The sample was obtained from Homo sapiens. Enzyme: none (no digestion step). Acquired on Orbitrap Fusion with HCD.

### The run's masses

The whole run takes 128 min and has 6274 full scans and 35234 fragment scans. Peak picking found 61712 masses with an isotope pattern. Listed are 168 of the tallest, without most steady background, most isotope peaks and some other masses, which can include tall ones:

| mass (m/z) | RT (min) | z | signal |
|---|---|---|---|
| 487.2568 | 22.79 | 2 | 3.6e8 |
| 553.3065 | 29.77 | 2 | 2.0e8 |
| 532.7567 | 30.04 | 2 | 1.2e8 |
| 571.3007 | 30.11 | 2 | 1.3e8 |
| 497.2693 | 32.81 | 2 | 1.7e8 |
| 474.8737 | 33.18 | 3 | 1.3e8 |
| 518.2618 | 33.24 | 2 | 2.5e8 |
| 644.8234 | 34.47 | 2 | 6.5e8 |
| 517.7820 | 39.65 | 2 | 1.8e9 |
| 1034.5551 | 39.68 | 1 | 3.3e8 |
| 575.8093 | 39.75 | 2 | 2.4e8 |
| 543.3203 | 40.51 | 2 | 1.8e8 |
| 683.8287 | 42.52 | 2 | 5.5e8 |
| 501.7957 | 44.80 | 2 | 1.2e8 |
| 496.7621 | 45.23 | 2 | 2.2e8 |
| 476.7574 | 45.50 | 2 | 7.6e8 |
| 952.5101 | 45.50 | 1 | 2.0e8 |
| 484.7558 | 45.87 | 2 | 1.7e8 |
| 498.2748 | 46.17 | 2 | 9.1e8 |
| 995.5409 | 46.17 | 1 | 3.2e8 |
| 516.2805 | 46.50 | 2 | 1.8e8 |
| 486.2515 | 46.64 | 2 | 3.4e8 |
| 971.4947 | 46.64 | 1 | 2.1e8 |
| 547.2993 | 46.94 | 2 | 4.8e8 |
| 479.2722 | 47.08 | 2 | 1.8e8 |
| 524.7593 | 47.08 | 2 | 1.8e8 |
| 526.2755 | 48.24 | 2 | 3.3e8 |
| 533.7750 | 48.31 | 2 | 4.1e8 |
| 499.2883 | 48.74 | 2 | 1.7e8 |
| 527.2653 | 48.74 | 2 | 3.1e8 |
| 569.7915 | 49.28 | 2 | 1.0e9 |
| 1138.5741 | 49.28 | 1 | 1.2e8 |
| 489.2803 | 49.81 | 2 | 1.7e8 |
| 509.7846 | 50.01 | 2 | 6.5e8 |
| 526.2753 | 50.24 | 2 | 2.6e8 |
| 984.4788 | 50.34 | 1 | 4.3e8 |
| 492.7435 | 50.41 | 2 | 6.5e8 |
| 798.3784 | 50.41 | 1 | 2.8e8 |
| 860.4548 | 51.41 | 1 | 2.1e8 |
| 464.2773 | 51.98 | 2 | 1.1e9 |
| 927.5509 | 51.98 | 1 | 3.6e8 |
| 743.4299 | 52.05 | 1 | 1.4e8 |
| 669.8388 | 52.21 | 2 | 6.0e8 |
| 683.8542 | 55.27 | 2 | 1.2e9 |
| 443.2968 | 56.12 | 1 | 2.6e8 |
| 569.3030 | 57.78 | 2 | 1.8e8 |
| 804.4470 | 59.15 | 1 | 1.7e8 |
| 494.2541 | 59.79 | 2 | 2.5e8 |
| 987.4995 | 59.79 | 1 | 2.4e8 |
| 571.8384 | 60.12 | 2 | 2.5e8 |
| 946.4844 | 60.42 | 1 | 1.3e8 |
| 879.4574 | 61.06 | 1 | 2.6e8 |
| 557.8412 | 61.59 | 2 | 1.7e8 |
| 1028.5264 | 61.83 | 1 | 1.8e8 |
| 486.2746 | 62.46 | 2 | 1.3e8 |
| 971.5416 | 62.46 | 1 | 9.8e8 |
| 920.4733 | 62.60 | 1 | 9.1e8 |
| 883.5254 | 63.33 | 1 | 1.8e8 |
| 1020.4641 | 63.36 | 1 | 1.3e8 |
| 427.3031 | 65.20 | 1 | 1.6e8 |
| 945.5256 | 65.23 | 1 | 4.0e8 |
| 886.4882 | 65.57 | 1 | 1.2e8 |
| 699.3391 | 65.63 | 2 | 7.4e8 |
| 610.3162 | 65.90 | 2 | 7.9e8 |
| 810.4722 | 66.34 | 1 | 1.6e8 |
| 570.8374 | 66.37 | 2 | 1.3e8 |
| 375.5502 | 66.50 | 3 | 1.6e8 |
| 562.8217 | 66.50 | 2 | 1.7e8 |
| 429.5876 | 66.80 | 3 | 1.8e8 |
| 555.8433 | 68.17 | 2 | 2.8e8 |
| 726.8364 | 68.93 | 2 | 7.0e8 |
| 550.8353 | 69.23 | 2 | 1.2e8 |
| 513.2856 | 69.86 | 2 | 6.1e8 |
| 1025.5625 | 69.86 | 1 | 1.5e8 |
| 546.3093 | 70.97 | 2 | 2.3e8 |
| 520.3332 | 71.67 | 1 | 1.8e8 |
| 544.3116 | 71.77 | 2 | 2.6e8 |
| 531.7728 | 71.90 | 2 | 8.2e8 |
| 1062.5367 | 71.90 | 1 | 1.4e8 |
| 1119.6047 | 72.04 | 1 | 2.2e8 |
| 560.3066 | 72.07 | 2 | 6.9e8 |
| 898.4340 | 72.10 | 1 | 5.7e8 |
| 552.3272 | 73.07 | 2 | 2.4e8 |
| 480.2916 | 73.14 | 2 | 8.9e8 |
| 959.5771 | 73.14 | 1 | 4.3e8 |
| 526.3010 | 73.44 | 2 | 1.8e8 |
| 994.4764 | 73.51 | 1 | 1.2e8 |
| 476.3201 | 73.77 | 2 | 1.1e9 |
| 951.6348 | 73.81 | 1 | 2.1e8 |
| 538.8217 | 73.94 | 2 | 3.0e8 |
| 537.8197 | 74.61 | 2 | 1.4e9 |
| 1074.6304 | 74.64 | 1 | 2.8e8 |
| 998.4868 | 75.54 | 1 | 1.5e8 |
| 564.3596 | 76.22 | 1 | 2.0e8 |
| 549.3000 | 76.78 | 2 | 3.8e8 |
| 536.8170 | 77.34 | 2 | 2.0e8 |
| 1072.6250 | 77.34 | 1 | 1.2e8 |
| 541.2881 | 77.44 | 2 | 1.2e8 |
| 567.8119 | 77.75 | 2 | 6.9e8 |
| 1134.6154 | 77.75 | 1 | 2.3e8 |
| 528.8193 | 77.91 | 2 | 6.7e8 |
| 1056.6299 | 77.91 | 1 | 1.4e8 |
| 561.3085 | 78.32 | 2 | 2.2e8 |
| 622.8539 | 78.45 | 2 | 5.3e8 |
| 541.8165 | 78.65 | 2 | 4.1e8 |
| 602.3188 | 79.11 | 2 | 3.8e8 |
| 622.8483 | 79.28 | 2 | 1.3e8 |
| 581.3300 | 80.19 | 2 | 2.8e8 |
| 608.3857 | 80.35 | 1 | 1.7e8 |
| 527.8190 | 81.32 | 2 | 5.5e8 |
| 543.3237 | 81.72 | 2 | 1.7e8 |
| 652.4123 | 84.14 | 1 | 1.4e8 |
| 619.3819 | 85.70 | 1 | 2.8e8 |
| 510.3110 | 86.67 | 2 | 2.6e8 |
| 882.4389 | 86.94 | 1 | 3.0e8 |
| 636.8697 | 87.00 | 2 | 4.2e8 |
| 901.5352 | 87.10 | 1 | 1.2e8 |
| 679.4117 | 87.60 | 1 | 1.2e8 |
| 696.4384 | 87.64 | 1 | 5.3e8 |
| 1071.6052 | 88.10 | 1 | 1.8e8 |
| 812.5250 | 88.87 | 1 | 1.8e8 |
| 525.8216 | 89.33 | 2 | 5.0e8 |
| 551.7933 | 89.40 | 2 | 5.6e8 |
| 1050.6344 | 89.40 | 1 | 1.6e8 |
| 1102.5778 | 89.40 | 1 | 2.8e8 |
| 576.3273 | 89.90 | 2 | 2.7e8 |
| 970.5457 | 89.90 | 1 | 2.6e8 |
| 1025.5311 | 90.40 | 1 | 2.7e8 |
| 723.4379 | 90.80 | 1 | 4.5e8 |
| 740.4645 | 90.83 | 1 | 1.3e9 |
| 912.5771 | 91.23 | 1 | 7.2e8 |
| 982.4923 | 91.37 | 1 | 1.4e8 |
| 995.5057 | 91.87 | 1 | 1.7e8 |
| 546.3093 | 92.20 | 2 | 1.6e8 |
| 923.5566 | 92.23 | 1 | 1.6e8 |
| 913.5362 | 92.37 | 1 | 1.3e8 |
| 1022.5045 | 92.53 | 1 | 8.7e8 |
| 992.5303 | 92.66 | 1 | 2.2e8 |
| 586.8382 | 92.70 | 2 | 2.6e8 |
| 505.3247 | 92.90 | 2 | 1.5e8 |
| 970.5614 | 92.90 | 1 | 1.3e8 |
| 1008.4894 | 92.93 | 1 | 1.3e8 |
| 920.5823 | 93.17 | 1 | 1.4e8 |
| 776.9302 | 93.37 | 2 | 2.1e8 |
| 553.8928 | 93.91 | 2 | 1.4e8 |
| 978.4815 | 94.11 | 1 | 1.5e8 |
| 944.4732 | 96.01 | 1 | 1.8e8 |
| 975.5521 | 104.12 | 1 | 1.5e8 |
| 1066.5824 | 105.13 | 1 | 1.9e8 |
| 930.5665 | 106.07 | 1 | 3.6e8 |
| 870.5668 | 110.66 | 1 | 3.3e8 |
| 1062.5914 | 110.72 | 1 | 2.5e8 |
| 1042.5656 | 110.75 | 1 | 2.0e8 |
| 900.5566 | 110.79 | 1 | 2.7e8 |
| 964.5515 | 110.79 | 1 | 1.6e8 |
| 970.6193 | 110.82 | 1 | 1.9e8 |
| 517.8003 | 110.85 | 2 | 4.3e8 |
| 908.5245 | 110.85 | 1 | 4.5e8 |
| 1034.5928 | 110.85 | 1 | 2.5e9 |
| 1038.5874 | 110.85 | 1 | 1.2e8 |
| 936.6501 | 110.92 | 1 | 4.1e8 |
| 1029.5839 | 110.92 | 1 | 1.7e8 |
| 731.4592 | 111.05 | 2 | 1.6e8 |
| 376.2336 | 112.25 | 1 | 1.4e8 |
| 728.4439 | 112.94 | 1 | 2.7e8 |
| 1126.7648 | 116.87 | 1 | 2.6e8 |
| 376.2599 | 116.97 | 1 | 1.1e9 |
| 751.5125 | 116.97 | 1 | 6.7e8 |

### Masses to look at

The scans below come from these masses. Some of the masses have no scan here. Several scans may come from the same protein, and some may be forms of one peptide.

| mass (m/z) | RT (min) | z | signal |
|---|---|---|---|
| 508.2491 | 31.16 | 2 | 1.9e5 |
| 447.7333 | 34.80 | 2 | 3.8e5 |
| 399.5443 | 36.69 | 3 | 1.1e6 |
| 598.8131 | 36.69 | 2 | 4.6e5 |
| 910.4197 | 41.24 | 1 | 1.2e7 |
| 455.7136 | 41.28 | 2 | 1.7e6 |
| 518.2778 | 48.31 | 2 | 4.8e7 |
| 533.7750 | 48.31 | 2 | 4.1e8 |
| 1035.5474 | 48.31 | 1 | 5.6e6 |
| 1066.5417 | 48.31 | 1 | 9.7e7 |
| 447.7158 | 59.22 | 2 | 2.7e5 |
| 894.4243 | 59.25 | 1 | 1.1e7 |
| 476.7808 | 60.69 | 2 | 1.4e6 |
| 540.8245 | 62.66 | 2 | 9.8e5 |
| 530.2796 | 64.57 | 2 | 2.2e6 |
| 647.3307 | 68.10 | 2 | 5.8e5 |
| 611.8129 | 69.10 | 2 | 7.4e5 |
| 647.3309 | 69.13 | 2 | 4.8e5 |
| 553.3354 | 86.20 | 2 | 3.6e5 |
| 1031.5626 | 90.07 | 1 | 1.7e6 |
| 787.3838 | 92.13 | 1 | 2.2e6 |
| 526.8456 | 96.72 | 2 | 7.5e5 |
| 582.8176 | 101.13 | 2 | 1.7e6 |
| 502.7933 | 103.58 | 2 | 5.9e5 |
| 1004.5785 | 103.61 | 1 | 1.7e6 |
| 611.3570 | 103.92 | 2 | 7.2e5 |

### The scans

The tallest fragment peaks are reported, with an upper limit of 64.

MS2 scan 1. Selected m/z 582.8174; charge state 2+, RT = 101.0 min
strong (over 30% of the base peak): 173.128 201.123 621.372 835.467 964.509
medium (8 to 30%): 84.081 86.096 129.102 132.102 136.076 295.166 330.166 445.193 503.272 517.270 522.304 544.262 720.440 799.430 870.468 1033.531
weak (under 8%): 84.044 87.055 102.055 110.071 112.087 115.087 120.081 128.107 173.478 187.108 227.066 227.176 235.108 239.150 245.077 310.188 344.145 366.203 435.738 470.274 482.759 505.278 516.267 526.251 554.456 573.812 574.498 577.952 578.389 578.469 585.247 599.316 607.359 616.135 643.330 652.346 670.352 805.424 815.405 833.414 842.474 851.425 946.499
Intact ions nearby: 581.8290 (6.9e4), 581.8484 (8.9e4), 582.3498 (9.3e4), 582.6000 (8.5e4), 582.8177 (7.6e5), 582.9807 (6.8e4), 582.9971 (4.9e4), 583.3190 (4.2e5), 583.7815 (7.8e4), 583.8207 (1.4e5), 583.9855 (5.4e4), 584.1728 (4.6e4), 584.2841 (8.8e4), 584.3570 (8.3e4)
Possible peptides:
1) SLEDVVRAYL, probability 99%
Source protein: Eukaryotic translation initiation factor 3 subunit A (EIF3A, Q14152)
Peak assignments: 84.044 immonium E-18, 86.096 immonium L/I, 102.055 immonium E, 112.087 immonium R-17, 132.102 y1, 136.076 immonium Y, 173.128 a2, 201.123 b2, 227.066 int(ED-18), 235.108 int(AY), 245.077 int(ED), 295.166 y2, 330.166 b3, 344.145 int(EDV), 366.203 y3, 435.738 b8^2+, 445.193 b4, 470.274 int(DVVR), 482.759 y8^2+, 505.278 y4-17, 516.267 a5, 517.270 b9^2+, 522.304 y4, 526.251 b5-18, 544.262 b5, 573.812 p-18^2+, 621.372 y5, 643.330 b6, 720.440 y6, 799.430 b7, 835.467 y7, 842.474 a8, 870.468 b8, 946.499 y8-18, 964.509 y8, 1033.531 b9

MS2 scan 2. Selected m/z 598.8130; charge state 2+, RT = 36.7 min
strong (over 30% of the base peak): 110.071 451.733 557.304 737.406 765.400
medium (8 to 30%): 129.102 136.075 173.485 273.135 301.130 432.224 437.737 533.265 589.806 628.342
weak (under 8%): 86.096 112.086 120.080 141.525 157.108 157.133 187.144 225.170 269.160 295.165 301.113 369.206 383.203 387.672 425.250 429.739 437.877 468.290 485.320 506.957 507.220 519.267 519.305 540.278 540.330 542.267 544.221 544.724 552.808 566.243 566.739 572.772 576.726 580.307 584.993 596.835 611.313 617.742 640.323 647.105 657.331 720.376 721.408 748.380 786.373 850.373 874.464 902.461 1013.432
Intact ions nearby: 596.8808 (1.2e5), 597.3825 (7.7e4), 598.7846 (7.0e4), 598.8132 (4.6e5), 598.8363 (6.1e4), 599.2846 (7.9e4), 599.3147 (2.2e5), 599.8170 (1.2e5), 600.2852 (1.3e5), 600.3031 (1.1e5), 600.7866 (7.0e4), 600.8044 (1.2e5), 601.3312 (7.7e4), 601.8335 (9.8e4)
Possible peptides:
1) RLTADAHHYL, probability 99%
Source protein: Tyrosine-protein kinase JAK1 (JAK1, P23458) (or a close relative)
Peak assignments: 86.096 immonium L/I, 110.071 immonium H, 112.086 immonium R-17, 136.075 immonium Y, 273.135 int(HY-28), 295.165 y2, 301.130 int(HY), 383.203 b7^2+, 425.250 b4-17, 432.224 y3, 451.733 b8^2+, 533.265 b9^2+, 540.278 b5-17, 557.304 b5, 589.806 p-18^2+, 611.313 b6-17, 628.342 b6, 640.323 y5, 737.406 a7, 748.380 b7-17, 765.400 b7, 874.464 a8, 902.461 b8

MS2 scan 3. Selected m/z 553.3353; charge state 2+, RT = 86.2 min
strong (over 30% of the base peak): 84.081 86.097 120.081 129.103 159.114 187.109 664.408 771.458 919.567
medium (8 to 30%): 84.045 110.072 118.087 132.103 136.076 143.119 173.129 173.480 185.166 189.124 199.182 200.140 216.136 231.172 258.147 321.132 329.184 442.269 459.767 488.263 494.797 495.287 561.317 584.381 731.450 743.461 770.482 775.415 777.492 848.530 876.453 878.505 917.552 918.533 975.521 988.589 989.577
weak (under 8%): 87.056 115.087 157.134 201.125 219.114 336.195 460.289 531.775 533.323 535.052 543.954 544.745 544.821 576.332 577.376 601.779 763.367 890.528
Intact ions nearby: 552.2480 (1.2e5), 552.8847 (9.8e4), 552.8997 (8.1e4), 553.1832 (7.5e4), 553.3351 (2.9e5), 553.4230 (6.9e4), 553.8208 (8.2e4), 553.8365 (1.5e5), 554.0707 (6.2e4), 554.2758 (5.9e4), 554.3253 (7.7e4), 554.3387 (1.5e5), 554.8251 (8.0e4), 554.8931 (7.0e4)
Possible peptides:
1) SVAALSKIFAV, probability 99%
Source protein: Solute carrier family 25 member 32 (SLC25A32, Q9H2D1)
Peak assignments: 84.081 immonium K-17, 86.097 immonium L/I, 118.087 y1, 120.081 immonium F, 159.114 a2, 173.129 int(LS-28), 187.109 b2, 189.124 y2, 201.125 int(LS), 216.136 int(SK), 219.114 int(FA), 258.147 b3, 329.184 b4, 336.195 y3, 442.269 b5, 460.289 y9^2+, 494.797 b10^2+, 544.821 p-17^2+, 577.376 y5, 664.408 y6, 770.482 b8, 777.492 y7, 848.530 y8, 917.552 b9, 919.567 y9, 988.589 b10

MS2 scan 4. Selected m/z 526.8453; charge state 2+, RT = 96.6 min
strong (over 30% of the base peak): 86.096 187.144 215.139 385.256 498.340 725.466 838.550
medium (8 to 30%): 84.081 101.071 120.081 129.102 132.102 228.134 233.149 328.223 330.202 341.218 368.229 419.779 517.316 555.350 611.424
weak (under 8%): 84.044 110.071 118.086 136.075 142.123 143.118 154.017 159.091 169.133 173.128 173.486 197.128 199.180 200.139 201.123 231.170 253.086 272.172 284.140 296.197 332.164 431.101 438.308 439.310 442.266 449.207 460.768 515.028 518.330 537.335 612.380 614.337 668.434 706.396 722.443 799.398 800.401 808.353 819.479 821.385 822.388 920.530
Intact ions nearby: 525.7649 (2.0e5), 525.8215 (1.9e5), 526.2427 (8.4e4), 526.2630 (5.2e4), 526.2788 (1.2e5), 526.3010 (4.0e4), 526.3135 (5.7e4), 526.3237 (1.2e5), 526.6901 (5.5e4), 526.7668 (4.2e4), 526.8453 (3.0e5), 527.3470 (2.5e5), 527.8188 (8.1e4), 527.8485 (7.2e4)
Possible peptides:
1) TILNLLPRL, probability 99%
Source protein: Serine/threonine-protein kinase mTOR (MTOR, P42345)
Peak assignments: 86.096 immonium L/I, 132.102 y1, 187.144 a2, 197.128 b2-18, 200.139 int(LN-28), 215.139 b2, 228.134 int(LN), 328.223 b3, 341.218 int(ILN), 368.229 y3-17, 385.256 y3, 419.779 y7^2+, 442.266 b4, 498.340 y4, 518.330 p-17^2+, 537.335 b5-18, 555.350 b5, 611.424 y5, 668.434 b6, 725.466 y6, 838.550 y7

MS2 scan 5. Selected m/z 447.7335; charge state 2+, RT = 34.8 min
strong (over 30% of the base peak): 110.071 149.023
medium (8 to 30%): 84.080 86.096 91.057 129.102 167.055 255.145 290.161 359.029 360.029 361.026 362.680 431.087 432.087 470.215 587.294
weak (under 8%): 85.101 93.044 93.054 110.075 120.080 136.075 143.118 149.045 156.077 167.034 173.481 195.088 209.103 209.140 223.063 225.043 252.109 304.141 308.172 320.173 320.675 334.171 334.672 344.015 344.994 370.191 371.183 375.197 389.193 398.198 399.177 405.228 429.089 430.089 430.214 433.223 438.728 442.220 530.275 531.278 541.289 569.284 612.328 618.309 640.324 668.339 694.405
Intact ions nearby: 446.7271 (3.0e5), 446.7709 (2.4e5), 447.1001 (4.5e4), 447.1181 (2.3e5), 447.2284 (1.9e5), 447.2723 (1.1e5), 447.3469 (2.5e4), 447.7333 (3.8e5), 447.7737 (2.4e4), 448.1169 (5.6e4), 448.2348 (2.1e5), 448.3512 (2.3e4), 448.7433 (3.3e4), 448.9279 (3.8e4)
Possible peptides:
1) GLHGGFAHV, probability 99%
Source protein: CWF19-like protein 2 (CWF19L2, Q2TBE0)
Peak assignments: 86.096 immonium L/I, 110.071 immonium H, 120.080 immonium F, 143.118 a2, 195.088 int(HG), 209.103 int(AH), 252.109 int(HGG), 255.145 y2, 290.161 b3-18, 308.172 b3, 362.680 y7^2+, 389.193 b8^2+, 399.177 int(HGGF), 438.728 p-18^2+, 530.275 y5, 541.289 a6, 569.284 b6, 587.294 y6, 612.328 a7, 640.324 b7

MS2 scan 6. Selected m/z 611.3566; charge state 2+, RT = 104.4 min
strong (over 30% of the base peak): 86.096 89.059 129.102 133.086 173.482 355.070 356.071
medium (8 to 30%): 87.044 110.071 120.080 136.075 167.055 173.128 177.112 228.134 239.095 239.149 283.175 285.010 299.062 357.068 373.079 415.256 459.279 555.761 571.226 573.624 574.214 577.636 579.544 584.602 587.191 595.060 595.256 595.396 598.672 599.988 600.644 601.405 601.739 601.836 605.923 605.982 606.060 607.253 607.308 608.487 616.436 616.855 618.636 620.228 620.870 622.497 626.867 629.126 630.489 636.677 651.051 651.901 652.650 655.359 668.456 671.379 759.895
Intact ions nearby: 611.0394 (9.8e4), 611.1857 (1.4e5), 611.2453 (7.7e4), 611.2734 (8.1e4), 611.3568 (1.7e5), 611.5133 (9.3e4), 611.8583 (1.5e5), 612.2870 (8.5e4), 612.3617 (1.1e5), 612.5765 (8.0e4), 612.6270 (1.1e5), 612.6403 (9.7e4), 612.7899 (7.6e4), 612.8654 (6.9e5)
Possible peptides: unknown

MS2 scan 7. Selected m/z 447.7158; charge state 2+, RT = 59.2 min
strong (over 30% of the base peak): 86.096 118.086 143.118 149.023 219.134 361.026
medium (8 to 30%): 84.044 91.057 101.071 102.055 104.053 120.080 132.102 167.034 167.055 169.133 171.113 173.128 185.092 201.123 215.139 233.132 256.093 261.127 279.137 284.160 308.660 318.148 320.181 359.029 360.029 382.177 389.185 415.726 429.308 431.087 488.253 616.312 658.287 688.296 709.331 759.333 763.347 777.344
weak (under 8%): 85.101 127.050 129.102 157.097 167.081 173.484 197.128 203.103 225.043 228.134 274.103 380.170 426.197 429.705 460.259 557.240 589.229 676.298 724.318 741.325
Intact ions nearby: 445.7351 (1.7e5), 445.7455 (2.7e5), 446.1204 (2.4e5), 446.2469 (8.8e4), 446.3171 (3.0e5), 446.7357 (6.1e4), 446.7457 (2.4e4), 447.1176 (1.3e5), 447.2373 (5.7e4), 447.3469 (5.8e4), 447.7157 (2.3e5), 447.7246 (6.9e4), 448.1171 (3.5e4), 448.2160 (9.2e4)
Possible peptides:
1) GLGSEMTTV, probability 99%
Source protein: Sorbitol dehydrogenase (SORD, Q00796)
Peak assignments: 84.044 immonium E-18, 86.096 immonium L/I, 102.055 immonium E, 104.053 immonium M, 118.086 y1, 143.118 a2, 171.113 b2, 201.123 y2-18, 219.134 y2, 228.134 b3, 256.093 int(GSE-18), 274.103 int(GSE), 320.181 y3, 426.197 b5-18, 557.240 b6-18, 658.287 b7-18, 676.298 b7, 724.318 y7, 759.333 b8-18, 777.344 b8

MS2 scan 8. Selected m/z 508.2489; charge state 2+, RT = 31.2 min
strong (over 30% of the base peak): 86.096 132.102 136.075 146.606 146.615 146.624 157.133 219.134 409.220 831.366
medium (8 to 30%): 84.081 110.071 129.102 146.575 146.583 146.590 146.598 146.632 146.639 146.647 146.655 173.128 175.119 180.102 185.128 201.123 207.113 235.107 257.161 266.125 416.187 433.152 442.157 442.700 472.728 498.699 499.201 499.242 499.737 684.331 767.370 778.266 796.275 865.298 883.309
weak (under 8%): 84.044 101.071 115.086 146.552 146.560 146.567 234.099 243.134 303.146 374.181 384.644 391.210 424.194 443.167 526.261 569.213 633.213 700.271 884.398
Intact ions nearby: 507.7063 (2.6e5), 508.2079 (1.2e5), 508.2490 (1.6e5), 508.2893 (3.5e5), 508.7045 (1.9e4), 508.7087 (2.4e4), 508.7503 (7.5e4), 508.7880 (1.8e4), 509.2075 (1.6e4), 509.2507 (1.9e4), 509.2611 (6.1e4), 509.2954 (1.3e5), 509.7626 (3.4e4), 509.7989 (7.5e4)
Possible peptides:
1) ALM(ox)GTHQEL, probability 85%
2) other, probability 15%
Source protein: Pleckstrin homology domain-containing family A member 6 (PLEKHA6, Q9Y2H5)
Peak assignments: 84.044 immonium E-18, 86.096 immonium L/I, 101.071 immonium Q, 110.071 immonium H, 132.102 y1, 157.133 a2, 185.128 b2, 243.134 y2-18, 416.187 y7^2+, 424.194 int(GTHQ), 442.700 b8^2+, 472.728 y8^2+, 499.242 p-18^2+, 499.737 p-17^2+, 526.261 y4, 684.331 y6, 767.370 y7-64, 831.366 y7, 884.398 b8

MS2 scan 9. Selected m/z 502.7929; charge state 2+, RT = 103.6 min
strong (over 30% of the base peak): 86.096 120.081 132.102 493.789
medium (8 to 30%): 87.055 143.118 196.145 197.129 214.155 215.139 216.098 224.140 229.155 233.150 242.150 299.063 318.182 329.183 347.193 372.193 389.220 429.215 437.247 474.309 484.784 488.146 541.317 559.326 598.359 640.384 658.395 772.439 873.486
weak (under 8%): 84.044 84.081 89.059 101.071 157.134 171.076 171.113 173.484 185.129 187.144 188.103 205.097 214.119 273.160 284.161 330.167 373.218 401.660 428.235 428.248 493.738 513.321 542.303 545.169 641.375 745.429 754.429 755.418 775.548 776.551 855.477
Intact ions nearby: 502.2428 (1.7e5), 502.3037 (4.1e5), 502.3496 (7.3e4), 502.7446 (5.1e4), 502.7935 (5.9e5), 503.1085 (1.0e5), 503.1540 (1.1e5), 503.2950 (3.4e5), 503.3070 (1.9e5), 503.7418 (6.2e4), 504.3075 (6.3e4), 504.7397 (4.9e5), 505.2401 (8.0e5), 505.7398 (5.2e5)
Possible peptides:
1) QLFGLVNTL, probability 99%
Source protein: Serine/threonine-protein kinase mTOR (MTOR, P42345)
Peak assignments: 84.044 immonium Q-17, 86.096 immonium L/I, 87.055 immonium N, 101.071 a1, 120.081 immonium F, 132.102 y1, 143.118 int(GL-28), 171.113 int(GL), 188.103 int(NT-28), 205.097 int(FG), 214.119 int(VN), 214.155 a2, 215.139 y2-18, 216.098 int(NT), 224.140 b2-18, 233.150 y2, 242.150 b2, 318.182 int(LFG), 329.183 y3-18, 330.167 y3-17, 347.193 y3, 372.193 b3-17, 389.220 b3, 428.235 b4-18, 428.248 y4-18, 429.215 b4-17, 493.789 p-18^2+, 541.317 b5-18, 542.303 b5-17, 559.326 b5, 598.359 y6-18, 640.384 b6-18, 658.395 b6, 745.429 y7-18, 754.429 b7-18, 755.418 b7-17, 772.439 b7, 855.477 b8-18, 873.486 b8

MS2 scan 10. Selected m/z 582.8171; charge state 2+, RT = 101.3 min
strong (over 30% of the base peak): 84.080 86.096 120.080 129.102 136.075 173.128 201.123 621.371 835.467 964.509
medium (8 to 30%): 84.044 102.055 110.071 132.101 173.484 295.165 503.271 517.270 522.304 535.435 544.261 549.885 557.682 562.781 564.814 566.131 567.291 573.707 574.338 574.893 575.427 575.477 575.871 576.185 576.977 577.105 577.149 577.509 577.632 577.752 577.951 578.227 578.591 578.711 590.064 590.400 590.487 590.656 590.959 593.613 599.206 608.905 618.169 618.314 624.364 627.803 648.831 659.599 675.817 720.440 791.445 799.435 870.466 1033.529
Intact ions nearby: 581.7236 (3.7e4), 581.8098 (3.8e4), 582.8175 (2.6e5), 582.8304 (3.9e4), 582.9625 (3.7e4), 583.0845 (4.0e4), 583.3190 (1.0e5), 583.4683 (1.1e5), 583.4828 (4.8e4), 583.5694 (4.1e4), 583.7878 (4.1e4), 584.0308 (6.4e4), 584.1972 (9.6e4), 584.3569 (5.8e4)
Same precursor as scan 1 and at about the same time. The peaks in common include scan 1's b9^2+, y1, y2, y4, y5, y6, y7 and y8.
Possible peptides:
1) SLEDVVRAYL, probability 99%
Source protein: Eukaryotic translation initiation factor 3 subunit A (EIF3A, Q14152)
Peak assignments: 84.044 immonium E-18, 86.096 immonium L/I, 102.055 immonium E, 132.101 y1, 136.075 immonium Y, 173.128 a2, 201.123 b2, 295.165 y2, 517.270 b9^2+, 522.304 y4, 544.261 b5, 621.371 y5, 720.440 y6, 799.435 b7, 835.467 y7, 870.466 b8, 964.509 y8, 1033.529 b9

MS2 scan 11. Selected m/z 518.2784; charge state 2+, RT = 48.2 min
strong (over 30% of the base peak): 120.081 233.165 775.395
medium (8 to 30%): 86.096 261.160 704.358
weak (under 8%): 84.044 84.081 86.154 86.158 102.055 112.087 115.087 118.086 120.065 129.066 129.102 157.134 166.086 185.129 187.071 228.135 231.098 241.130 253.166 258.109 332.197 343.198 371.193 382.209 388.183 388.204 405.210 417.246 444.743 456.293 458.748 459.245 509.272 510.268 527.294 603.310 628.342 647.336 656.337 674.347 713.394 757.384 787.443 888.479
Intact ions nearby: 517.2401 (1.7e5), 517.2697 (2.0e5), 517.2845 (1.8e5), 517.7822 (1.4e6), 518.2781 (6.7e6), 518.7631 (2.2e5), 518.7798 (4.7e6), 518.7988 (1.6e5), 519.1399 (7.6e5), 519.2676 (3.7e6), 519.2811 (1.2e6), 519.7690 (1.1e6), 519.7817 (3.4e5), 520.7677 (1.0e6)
Possible peptides:
1) FLAGEIRET, probability 99%
Source protein: AP-2 complex subunit sigma (AP2S1, P53680)
Peak assignments: 84.044 immonium E-18, 86.096 immonium L/I, 102.055 y1-18, 112.087 immonium R-17, 120.065 y1, 120.081 immonium F, 129.066 int(AG), 157.134 int(LA-28), 185.129 int(LA), 187.071 int(GE), 231.098 y2-18, 233.165 a2, 258.109 int(AGE), 261.160 b2, 332.197 b3, 371.193 int(LAGE), 388.183 y3-17, 388.204 y7^2+, 405.210 y3, 444.743 y8^2+, 458.748 b8^2+, 509.272 p-18^2+, 647.336 y5, 704.358 y6, 757.384 y7-18, 775.395 y7, 787.443 b7, 888.479 y8

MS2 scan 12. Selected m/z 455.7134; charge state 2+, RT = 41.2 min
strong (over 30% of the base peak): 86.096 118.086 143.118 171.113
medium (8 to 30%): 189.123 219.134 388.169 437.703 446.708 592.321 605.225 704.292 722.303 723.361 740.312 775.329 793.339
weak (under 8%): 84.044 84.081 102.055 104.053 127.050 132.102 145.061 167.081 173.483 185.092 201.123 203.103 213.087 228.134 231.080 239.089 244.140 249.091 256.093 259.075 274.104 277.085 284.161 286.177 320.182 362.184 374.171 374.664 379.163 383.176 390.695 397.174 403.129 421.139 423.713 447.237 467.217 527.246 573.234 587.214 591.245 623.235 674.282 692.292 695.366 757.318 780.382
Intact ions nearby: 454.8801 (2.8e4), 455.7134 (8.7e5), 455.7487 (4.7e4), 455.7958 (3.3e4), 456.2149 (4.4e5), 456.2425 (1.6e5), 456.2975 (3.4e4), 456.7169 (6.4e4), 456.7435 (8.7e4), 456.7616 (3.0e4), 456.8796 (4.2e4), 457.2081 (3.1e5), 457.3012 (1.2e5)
Relative to scan 7, this peptide measures about 16.00 Da heavier. The peaks in common include scan 7's b2, b3, y1, y2 and y3. Moved by the same mass: scan 7's b7 to 692.292, b8 to 793.339, y7 to 740.312.
Possible peptides:
1) GLGSEM(ox)TTV, probability 99%
Source protein: Sorbitol dehydrogenase (SORD, Q00796)
Peak assignments: 84.044 immonium E-18, 86.096 immonium L/I, 102.055 immonium E, 104.053 immonium M, 118.086 y1, 127.050 int(GS-18), 143.118 a2, 145.061 int(GS), 171.113 b2, 185.092 int(TT-18), 201.123 y2-18, 203.103 int(TT), 219.134 y2, 228.134 b3, 231.080 int(M(ox)T-18), 249.091 int(M(ox)T), 256.093 int(GSE-18), 259.075 int(EM(ox)-18), 274.104 int(GSE), 277.085 int(EM(ox)), 320.182 y3, 421.139 int(GSEM(ox)), 423.713 p-64^2+, 446.708 p-18^2+, 467.217 y4, 527.246 b6-64, 573.234 b6-18, 591.245 b6, 674.282 b7-18, 692.292 b7, 722.303 y7-18, 740.312 y7, 775.329 b8-18, 793.339 b8

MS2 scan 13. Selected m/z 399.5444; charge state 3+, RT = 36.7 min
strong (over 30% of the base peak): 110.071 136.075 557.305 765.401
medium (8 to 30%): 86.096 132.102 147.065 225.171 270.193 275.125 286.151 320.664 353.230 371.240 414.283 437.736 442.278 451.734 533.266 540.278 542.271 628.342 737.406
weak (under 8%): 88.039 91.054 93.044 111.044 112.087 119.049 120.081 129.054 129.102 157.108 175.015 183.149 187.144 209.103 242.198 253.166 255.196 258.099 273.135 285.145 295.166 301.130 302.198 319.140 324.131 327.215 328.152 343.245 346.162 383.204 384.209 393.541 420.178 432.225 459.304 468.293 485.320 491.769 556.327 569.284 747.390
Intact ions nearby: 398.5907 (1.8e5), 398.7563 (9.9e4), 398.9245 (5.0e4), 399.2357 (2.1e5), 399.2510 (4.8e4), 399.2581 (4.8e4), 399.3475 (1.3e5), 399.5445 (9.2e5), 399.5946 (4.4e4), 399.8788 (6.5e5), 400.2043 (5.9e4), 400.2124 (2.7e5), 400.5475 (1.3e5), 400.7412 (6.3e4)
Same neutral mass as scan 2, in a different charge state and at about the same time. Recurring here: that scan's b5, b6, b7, b7^2+, b8^2+, b9^2+, y2 and y3.
Possible peptides:
1) RLTADAHHYL, probability 99%
Source protein: Tyrosine-protein kinase JAK1 (JAK1, P23458) (or a close relative)
Peak assignments: 86.096 immonium L/I, 88.039 immonium D, 110.071 immonium H, 112.087 immonium R-17, 132.102 y1, 136.075 immonium Y, 209.103 int(AH), 242.198 a2, 253.166 b2-17, 270.193 b2, 273.135 int(HY-28), 275.125 int(HH), 285.145 y4^2+, 295.166 y2, 301.130 int(HY), 320.664 y5^2+, 324.131 int(DAH), 343.245 a3, 346.162 int(AHH), 353.230 b3-18, 371.240 b3, 383.204 b7^2+, 393.541 p-18^3+, 414.283 a4, 432.225 y3, 442.278 b4, 451.734 b8^2+, 533.266 b9^2+, 540.278 b5-17, 557.305 b5, 569.284 y4, 628.342 b6, 737.406 a7, 747.390 b7-18, 765.401 b7

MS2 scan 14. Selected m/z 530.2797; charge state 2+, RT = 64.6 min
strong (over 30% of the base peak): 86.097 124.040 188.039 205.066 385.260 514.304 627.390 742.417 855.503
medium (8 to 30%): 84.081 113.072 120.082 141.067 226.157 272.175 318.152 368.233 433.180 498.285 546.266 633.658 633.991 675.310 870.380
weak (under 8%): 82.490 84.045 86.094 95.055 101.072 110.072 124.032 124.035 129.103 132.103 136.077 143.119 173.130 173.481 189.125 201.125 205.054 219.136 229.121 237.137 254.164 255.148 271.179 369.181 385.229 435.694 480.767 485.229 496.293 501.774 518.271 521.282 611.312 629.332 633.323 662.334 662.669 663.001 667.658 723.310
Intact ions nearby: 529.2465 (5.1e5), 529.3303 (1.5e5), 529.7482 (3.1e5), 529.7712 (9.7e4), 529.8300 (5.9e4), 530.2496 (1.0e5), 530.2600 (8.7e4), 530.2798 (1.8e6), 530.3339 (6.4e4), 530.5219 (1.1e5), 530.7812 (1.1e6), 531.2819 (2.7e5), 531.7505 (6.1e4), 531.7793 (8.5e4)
Possible peptides:
1) GM(ox)LDIEPRL, probability 99%
Source protein: CWF19-like protein 2 (CWF19L2, Q2TBE0)
Peak assignments: 84.045 immonium E-18, 86.097 immonium L/I, 132.103 y1, 141.067 b2-64, 201.125 int(LD-28), 205.066 b2, 229.121 int(LD), 254.164 int(PR), 271.179 y2-17, 318.152 b3, 368.233 y3-17, 369.181 b4-64, 385.260 y3, 433.180 b4, 496.293 y4-18, 498.285 p-64^2+, 501.774 y8^2+, 514.304 y4, 518.271 a5, 521.282 p-18^2+, 546.266 b5, 611.312 b6-64, 627.390 y5, 675.310 b6, 742.417 y6, 855.503 y7

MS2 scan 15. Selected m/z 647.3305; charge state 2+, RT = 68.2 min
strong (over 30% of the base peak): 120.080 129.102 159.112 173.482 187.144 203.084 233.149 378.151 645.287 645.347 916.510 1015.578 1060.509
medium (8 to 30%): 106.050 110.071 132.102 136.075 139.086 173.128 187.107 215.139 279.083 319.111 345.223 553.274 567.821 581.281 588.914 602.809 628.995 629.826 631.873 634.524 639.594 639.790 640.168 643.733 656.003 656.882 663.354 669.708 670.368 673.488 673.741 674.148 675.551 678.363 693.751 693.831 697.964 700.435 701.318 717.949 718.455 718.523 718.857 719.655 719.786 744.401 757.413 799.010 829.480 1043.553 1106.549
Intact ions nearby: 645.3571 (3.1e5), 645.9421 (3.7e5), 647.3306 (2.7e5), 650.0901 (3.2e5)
Possible peptides:
1) M(ox)MVSEELIRVA, probability 70%
2) MM(ox)VSEELIRVA, probability 30%
Too few site-determining ions to place the modification firmly.
Source protein: Serine/threonine-protein kinase mTOR (MTOR, P42345)
Peak assignments, taking the likeliest candidate: 279.083 b2, 345.223 y3, 378.151 b3, 553.274 b9^2+, 602.809 b10^2+, 700.435 y6, 829.480 y7, 916.510 y8, 1015.578 y9

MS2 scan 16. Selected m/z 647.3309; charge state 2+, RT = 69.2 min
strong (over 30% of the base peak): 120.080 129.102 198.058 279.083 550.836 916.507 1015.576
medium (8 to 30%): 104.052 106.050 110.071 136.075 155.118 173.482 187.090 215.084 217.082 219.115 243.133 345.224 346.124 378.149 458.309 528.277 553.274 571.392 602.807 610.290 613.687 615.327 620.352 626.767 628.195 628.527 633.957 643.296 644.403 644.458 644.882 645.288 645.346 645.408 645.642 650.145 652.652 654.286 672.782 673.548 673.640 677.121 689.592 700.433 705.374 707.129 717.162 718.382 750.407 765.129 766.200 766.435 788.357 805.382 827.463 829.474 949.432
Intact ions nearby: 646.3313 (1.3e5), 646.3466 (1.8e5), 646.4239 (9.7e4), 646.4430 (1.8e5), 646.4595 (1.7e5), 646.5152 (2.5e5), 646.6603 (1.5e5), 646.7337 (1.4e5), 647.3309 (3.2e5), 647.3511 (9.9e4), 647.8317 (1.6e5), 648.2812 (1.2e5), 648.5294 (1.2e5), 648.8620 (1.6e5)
Possible peptides:
1) M(ox)MVSEELIRVA, probability 60%
2) MM(ox)VSEELIRVA, probability 40%
Too few site-determining ions to place the modification firmly.
Source protein: Serine/threonine-protein kinase mTOR (MTOR, P42345)
Peak assignments, taking the likeliest candidate: 104.052 immonium M, 215.084 b2-64, 279.083 b2, 345.224 y3, 346.124 int(SEE), 378.149 b3, 458.309 y4, 553.274 b9^2+, 571.392 y5, 602.807 b10^2+, 615.327 p-64^2+, 700.433 y6, 829.474 y7, 916.507 y8, 949.432 b8, 1015.576 y9

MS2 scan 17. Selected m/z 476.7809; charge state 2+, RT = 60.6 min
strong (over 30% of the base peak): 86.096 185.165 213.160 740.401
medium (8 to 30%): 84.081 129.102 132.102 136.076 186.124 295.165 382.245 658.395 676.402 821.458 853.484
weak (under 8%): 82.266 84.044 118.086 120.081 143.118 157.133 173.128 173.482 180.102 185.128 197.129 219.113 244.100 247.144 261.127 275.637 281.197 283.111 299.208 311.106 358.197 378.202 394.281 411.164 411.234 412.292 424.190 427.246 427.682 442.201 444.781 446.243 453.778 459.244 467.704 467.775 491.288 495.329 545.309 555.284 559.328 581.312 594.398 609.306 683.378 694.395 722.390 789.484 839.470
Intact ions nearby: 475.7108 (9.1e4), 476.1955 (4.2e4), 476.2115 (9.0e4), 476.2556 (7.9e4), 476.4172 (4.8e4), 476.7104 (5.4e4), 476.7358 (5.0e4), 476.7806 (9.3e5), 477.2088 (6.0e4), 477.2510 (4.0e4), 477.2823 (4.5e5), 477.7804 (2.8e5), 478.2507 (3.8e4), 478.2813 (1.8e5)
Possible peptides:
1) VLGKIM(ox)YI, probability 99%
Source protein: Kelch domain-containing protein 3 (KLHDC3, Q9BQ90)
Peak assignments: 84.081 immonium K-17, 86.096 immonium L/I, 132.102 y1, 136.076 immonium Y, 185.165 a2, 186.124 int(GK), 213.160 b2, 261.127 int(IM(ox)), 283.111 int(M(ox)Y-28), 295.165 y2, 299.208 int(LGK), 311.106 int(M(ox)Y), 378.202 y3-64, 411.234 b7^2+, 412.292 int(LGKI), 424.190 y3-18, 427.246 y7^2+, 442.201 y3, 444.781 p-64^2+, 446.243 int(GKIM(ox)), 467.775 p-18^2+, 491.288 y4-64, 555.284 y4, 594.398 b6-64, 658.395 b6, 676.402 y6-64, 683.378 y5, 740.401 y6, 789.484 y7-64, 821.458 b7, 853.484 y7

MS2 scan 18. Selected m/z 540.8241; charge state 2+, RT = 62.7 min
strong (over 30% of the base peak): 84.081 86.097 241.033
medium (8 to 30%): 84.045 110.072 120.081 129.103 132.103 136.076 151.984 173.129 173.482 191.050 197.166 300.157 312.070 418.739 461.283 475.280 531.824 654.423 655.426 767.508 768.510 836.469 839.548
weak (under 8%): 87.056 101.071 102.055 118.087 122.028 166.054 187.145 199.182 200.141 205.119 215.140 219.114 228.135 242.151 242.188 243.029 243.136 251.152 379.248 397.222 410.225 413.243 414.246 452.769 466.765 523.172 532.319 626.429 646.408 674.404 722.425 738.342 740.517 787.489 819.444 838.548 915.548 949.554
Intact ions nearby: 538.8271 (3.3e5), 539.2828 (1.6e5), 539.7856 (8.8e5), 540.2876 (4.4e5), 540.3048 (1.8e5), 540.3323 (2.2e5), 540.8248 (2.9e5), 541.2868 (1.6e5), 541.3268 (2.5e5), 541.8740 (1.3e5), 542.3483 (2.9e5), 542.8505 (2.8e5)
Possible peptides:
1) KLHTLENLL, probability 80%
2) other, probability 20%
Source protein: Zinc finger FYVE domain-containing protein 26 (ZFYVE26, Q68DK2), if the peptide is right
Peak assignments: 84.045 immonium E-18, 84.081 immonium K-17, 86.097 immonium L/I, 87.056 immonium N, 102.055 immonium E, 110.072 immonium H, 132.103 y1, 242.188 b2, 379.248 b3, 410.225 b7-17^2+, 418.739 b7^2+, 466.765 b8-17^2+, 475.280 b8^2+, 531.824 p-18^2+, 532.319 p-17^2+, 722.425 b6, 819.444 b7-17, 836.469 b7, 949.554 b8

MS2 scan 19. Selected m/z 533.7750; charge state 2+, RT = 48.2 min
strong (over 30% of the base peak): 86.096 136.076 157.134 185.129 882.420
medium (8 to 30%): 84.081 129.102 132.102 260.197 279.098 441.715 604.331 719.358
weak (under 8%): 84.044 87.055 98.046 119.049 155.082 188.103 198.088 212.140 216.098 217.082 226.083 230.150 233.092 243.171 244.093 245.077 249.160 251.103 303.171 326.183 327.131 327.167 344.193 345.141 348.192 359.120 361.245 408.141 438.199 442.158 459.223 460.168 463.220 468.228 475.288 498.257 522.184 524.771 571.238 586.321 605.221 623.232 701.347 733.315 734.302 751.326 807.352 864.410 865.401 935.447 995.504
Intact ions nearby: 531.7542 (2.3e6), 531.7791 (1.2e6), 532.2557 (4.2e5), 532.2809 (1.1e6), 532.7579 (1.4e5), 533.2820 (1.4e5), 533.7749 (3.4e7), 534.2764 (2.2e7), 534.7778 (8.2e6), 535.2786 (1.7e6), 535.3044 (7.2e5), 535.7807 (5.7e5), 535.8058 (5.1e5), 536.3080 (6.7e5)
Possible peptides:
1) ALYDENTKL, probability 99%
Source protein: Tyrosine-protein kinase JAK1 (JAK1, P23458)
Peak assignments: 84.044 immonium E-18, 84.081 immonium K-17, 86.096 immonium L/I, 87.055 immonium N, 132.102 y1, 136.076 immonium Y, 157.134 a2, 185.129 b2, 188.103 int(NT-28), 198.088 int(NT-18), 212.140 int(TK-18), 216.098 int(NT), 217.082 int(DE-28), 226.083 int(EN-18), 230.150 int(TK), 243.171 y2-17, 244.093 int(EN), 245.077 int(DE), 251.103 int(YD-28), 260.197 y2, 279.098 int(YD), 326.183 int(NTK-18), 327.131 int(ENT-18), 344.193 int(NTK), 345.141 int(ENT), 348.192 b3, 359.120 int(DEN), 361.245 y3, 408.141 int(YDE), 441.715 y7^2+, 459.223 b8-18^2+, 460.168 int(DENT), 463.220 b4, 468.228 b8^2+, 475.288 y4, 498.257 y8^2+, 522.184 int(YDEN), 524.771 p-18^2+, 586.321 y5-18, 604.331 y5, 701.347 y6-18, 719.358 y6, 807.352 b7, 864.410 y7-18, 865.401 y7-17, 882.420 y7, 935.447 b8, 995.504 y8

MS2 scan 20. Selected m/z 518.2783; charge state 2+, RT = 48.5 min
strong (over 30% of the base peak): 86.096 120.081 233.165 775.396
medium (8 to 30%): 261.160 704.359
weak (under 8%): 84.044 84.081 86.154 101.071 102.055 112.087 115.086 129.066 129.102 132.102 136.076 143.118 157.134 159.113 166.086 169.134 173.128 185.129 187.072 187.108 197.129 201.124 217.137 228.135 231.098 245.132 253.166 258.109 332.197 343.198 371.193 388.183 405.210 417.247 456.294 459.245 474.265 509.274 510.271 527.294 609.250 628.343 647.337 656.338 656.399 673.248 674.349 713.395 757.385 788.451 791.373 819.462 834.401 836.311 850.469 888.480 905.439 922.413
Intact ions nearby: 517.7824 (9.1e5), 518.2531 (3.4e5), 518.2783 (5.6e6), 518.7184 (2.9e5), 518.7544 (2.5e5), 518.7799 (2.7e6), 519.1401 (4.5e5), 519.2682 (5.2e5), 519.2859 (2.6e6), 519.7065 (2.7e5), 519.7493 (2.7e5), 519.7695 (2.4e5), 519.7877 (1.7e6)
The same precursor as scan 11 and at about the same time. Recurring here: that scan's b2, b3, y3, y5, y6, y7 and y8.
Possible peptides:
1) FLAGEIRET, probability 99%
Source protein: AP-2 complex subunit sigma (AP2S1, P53680)
Peak assignments: 84.044 immonium E-18, 86.096 immonium L/I, 101.071 int(AG-28), 102.055 y1-18, 112.087 immonium R-17, 120.081 immonium F, 129.066 int(AG), 157.134 int(LA-28), 185.129 int(LA), 187.072 int(GE), 231.098 y2-18, 233.165 a2, 258.109 int(AGE), 261.160 b2, 332.197 b3, 371.193 int(LAGE), 388.183 y3-17, 405.210 y3, 509.274 p-18^2+, 647.337 y5, 704.359 y6, 757.385 y7-18, 775.396 y7, 888.480 y8

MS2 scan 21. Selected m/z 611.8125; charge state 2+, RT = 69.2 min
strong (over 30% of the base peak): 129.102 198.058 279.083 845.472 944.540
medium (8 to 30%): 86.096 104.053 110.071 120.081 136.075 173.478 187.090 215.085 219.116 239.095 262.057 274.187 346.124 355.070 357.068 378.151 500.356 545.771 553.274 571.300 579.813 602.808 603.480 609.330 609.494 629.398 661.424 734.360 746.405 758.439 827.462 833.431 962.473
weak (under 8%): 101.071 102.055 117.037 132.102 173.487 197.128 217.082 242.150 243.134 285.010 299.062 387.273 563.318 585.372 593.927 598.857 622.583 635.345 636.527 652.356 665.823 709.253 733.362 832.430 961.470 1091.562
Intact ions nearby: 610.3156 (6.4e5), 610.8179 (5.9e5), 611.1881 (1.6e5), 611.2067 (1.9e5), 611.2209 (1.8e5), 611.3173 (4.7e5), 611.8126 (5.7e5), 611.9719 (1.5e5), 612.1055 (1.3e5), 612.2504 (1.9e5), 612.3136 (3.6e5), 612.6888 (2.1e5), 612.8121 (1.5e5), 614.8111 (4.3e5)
Possible peptides:
1) MM(ox)VSEELIRV, probability 85%
2) M(ox)MVSEELIRV, probability 15%
Too few site-determining ions to place the modification firmly.
Source protein: Serine/threonine-protein kinase mTOR (MTOR, P42345)
Peak assignments, taking the likeliest candidate: 86.096 immonium L/I, 102.055 immonium E, 104.053 immonium M, 215.085 b2-64, 217.082 int(SE), 243.134 int(EL), 274.187 y2, 279.083 b2, 346.124 int(SEE), 378.151 b3, 387.273 y3, 500.356 y4, 553.274 b9^2+, 579.813 p-64^2+, 602.808 p-18^2+, 629.398 y5, 758.439 y6, 827.462 y7-18, 845.472 y7, 944.540 y8

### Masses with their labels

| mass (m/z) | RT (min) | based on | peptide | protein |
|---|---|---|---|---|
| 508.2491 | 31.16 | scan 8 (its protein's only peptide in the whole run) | ALM(ox)GTHQEL | PLEKHA6 (rests on one peptide) |
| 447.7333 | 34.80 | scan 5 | GLHGGFAHV | CWF19L2 |
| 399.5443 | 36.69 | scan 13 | RLTADAHHYL | JAK1 (or a close relative) |
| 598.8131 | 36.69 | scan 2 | RLTADAHHYL | JAK1 (or a close relative) |
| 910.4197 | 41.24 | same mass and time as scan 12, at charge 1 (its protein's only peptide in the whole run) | GLGSEM(ox)TTV | SORD (rests on one peptide) |
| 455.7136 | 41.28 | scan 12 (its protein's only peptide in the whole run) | GLGSEM(ox)TTV | SORD (rests on one peptide) |
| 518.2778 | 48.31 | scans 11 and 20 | FLAGEIRET | AP2S1 |
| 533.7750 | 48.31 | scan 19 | ALYDENTKL | JAK1 |
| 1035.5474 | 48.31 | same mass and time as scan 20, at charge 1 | FLAGEIRET | AP2S1 |
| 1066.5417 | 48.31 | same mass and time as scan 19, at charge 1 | ALYDENTKL | JAK1 |
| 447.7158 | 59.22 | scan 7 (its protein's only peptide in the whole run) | GLGSEMTTV | SORD (rests on one peptide) |
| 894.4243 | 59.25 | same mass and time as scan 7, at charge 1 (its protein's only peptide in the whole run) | GLGSEMTTV | SORD (rests on one peptide) |
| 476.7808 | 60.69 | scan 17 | VLGKIM(ox)YI | KLHDC3 |
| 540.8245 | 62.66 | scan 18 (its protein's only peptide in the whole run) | KLHTLENLL (uncertain) | ZFYVE26, if the peptide is right (rests on one peptide) |
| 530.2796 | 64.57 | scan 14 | GM(ox)LDIEPRL | CWF19L2 |
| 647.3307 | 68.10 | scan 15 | M(ox)MVSEELIRVA (site uncertain) | MTOR |
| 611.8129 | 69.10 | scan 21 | MM(ox)VSEELIRV (site uncertain) | MTOR |
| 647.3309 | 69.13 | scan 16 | M(ox)MVSEELIRVA (site uncertain) | MTOR |
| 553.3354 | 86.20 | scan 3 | SVAALSKIFAV | SLC25A32 |
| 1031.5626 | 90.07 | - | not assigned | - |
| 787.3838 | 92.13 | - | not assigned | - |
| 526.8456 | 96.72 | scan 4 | TILNLLPRL | MTOR |
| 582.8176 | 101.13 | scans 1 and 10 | SLEDVVRAYL | EIF3A |
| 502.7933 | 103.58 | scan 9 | QLFGLVNTL | MTOR |
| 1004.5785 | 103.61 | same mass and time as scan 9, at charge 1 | QLFGLVNTL | MTOR |
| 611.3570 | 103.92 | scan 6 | not assigned | - |

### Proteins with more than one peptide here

- Scans 2, 13 and 19: 2 peptides of Tyrosine-protein kinase JAK1 (JAK1, P23458). These scans cover residues 79-87 and 414-423 of its 1154 residues. 1 of the peptides could also come from a close relative.
- Scans 4, 9, 15, 16 and 21: 4 peptides of Serine/threonine-protein kinase mTOR (MTOR, P42345). These scans cover residues 391-399, 2010-2020 and 2200-2208 of its 2549 residues.
- Scans 5 and 14: 2 peptides of CWF19-like protein 2 (CWF19L2, Q2TBE0). These scans cover residues 826-834 and 852-860 of its 894 residues.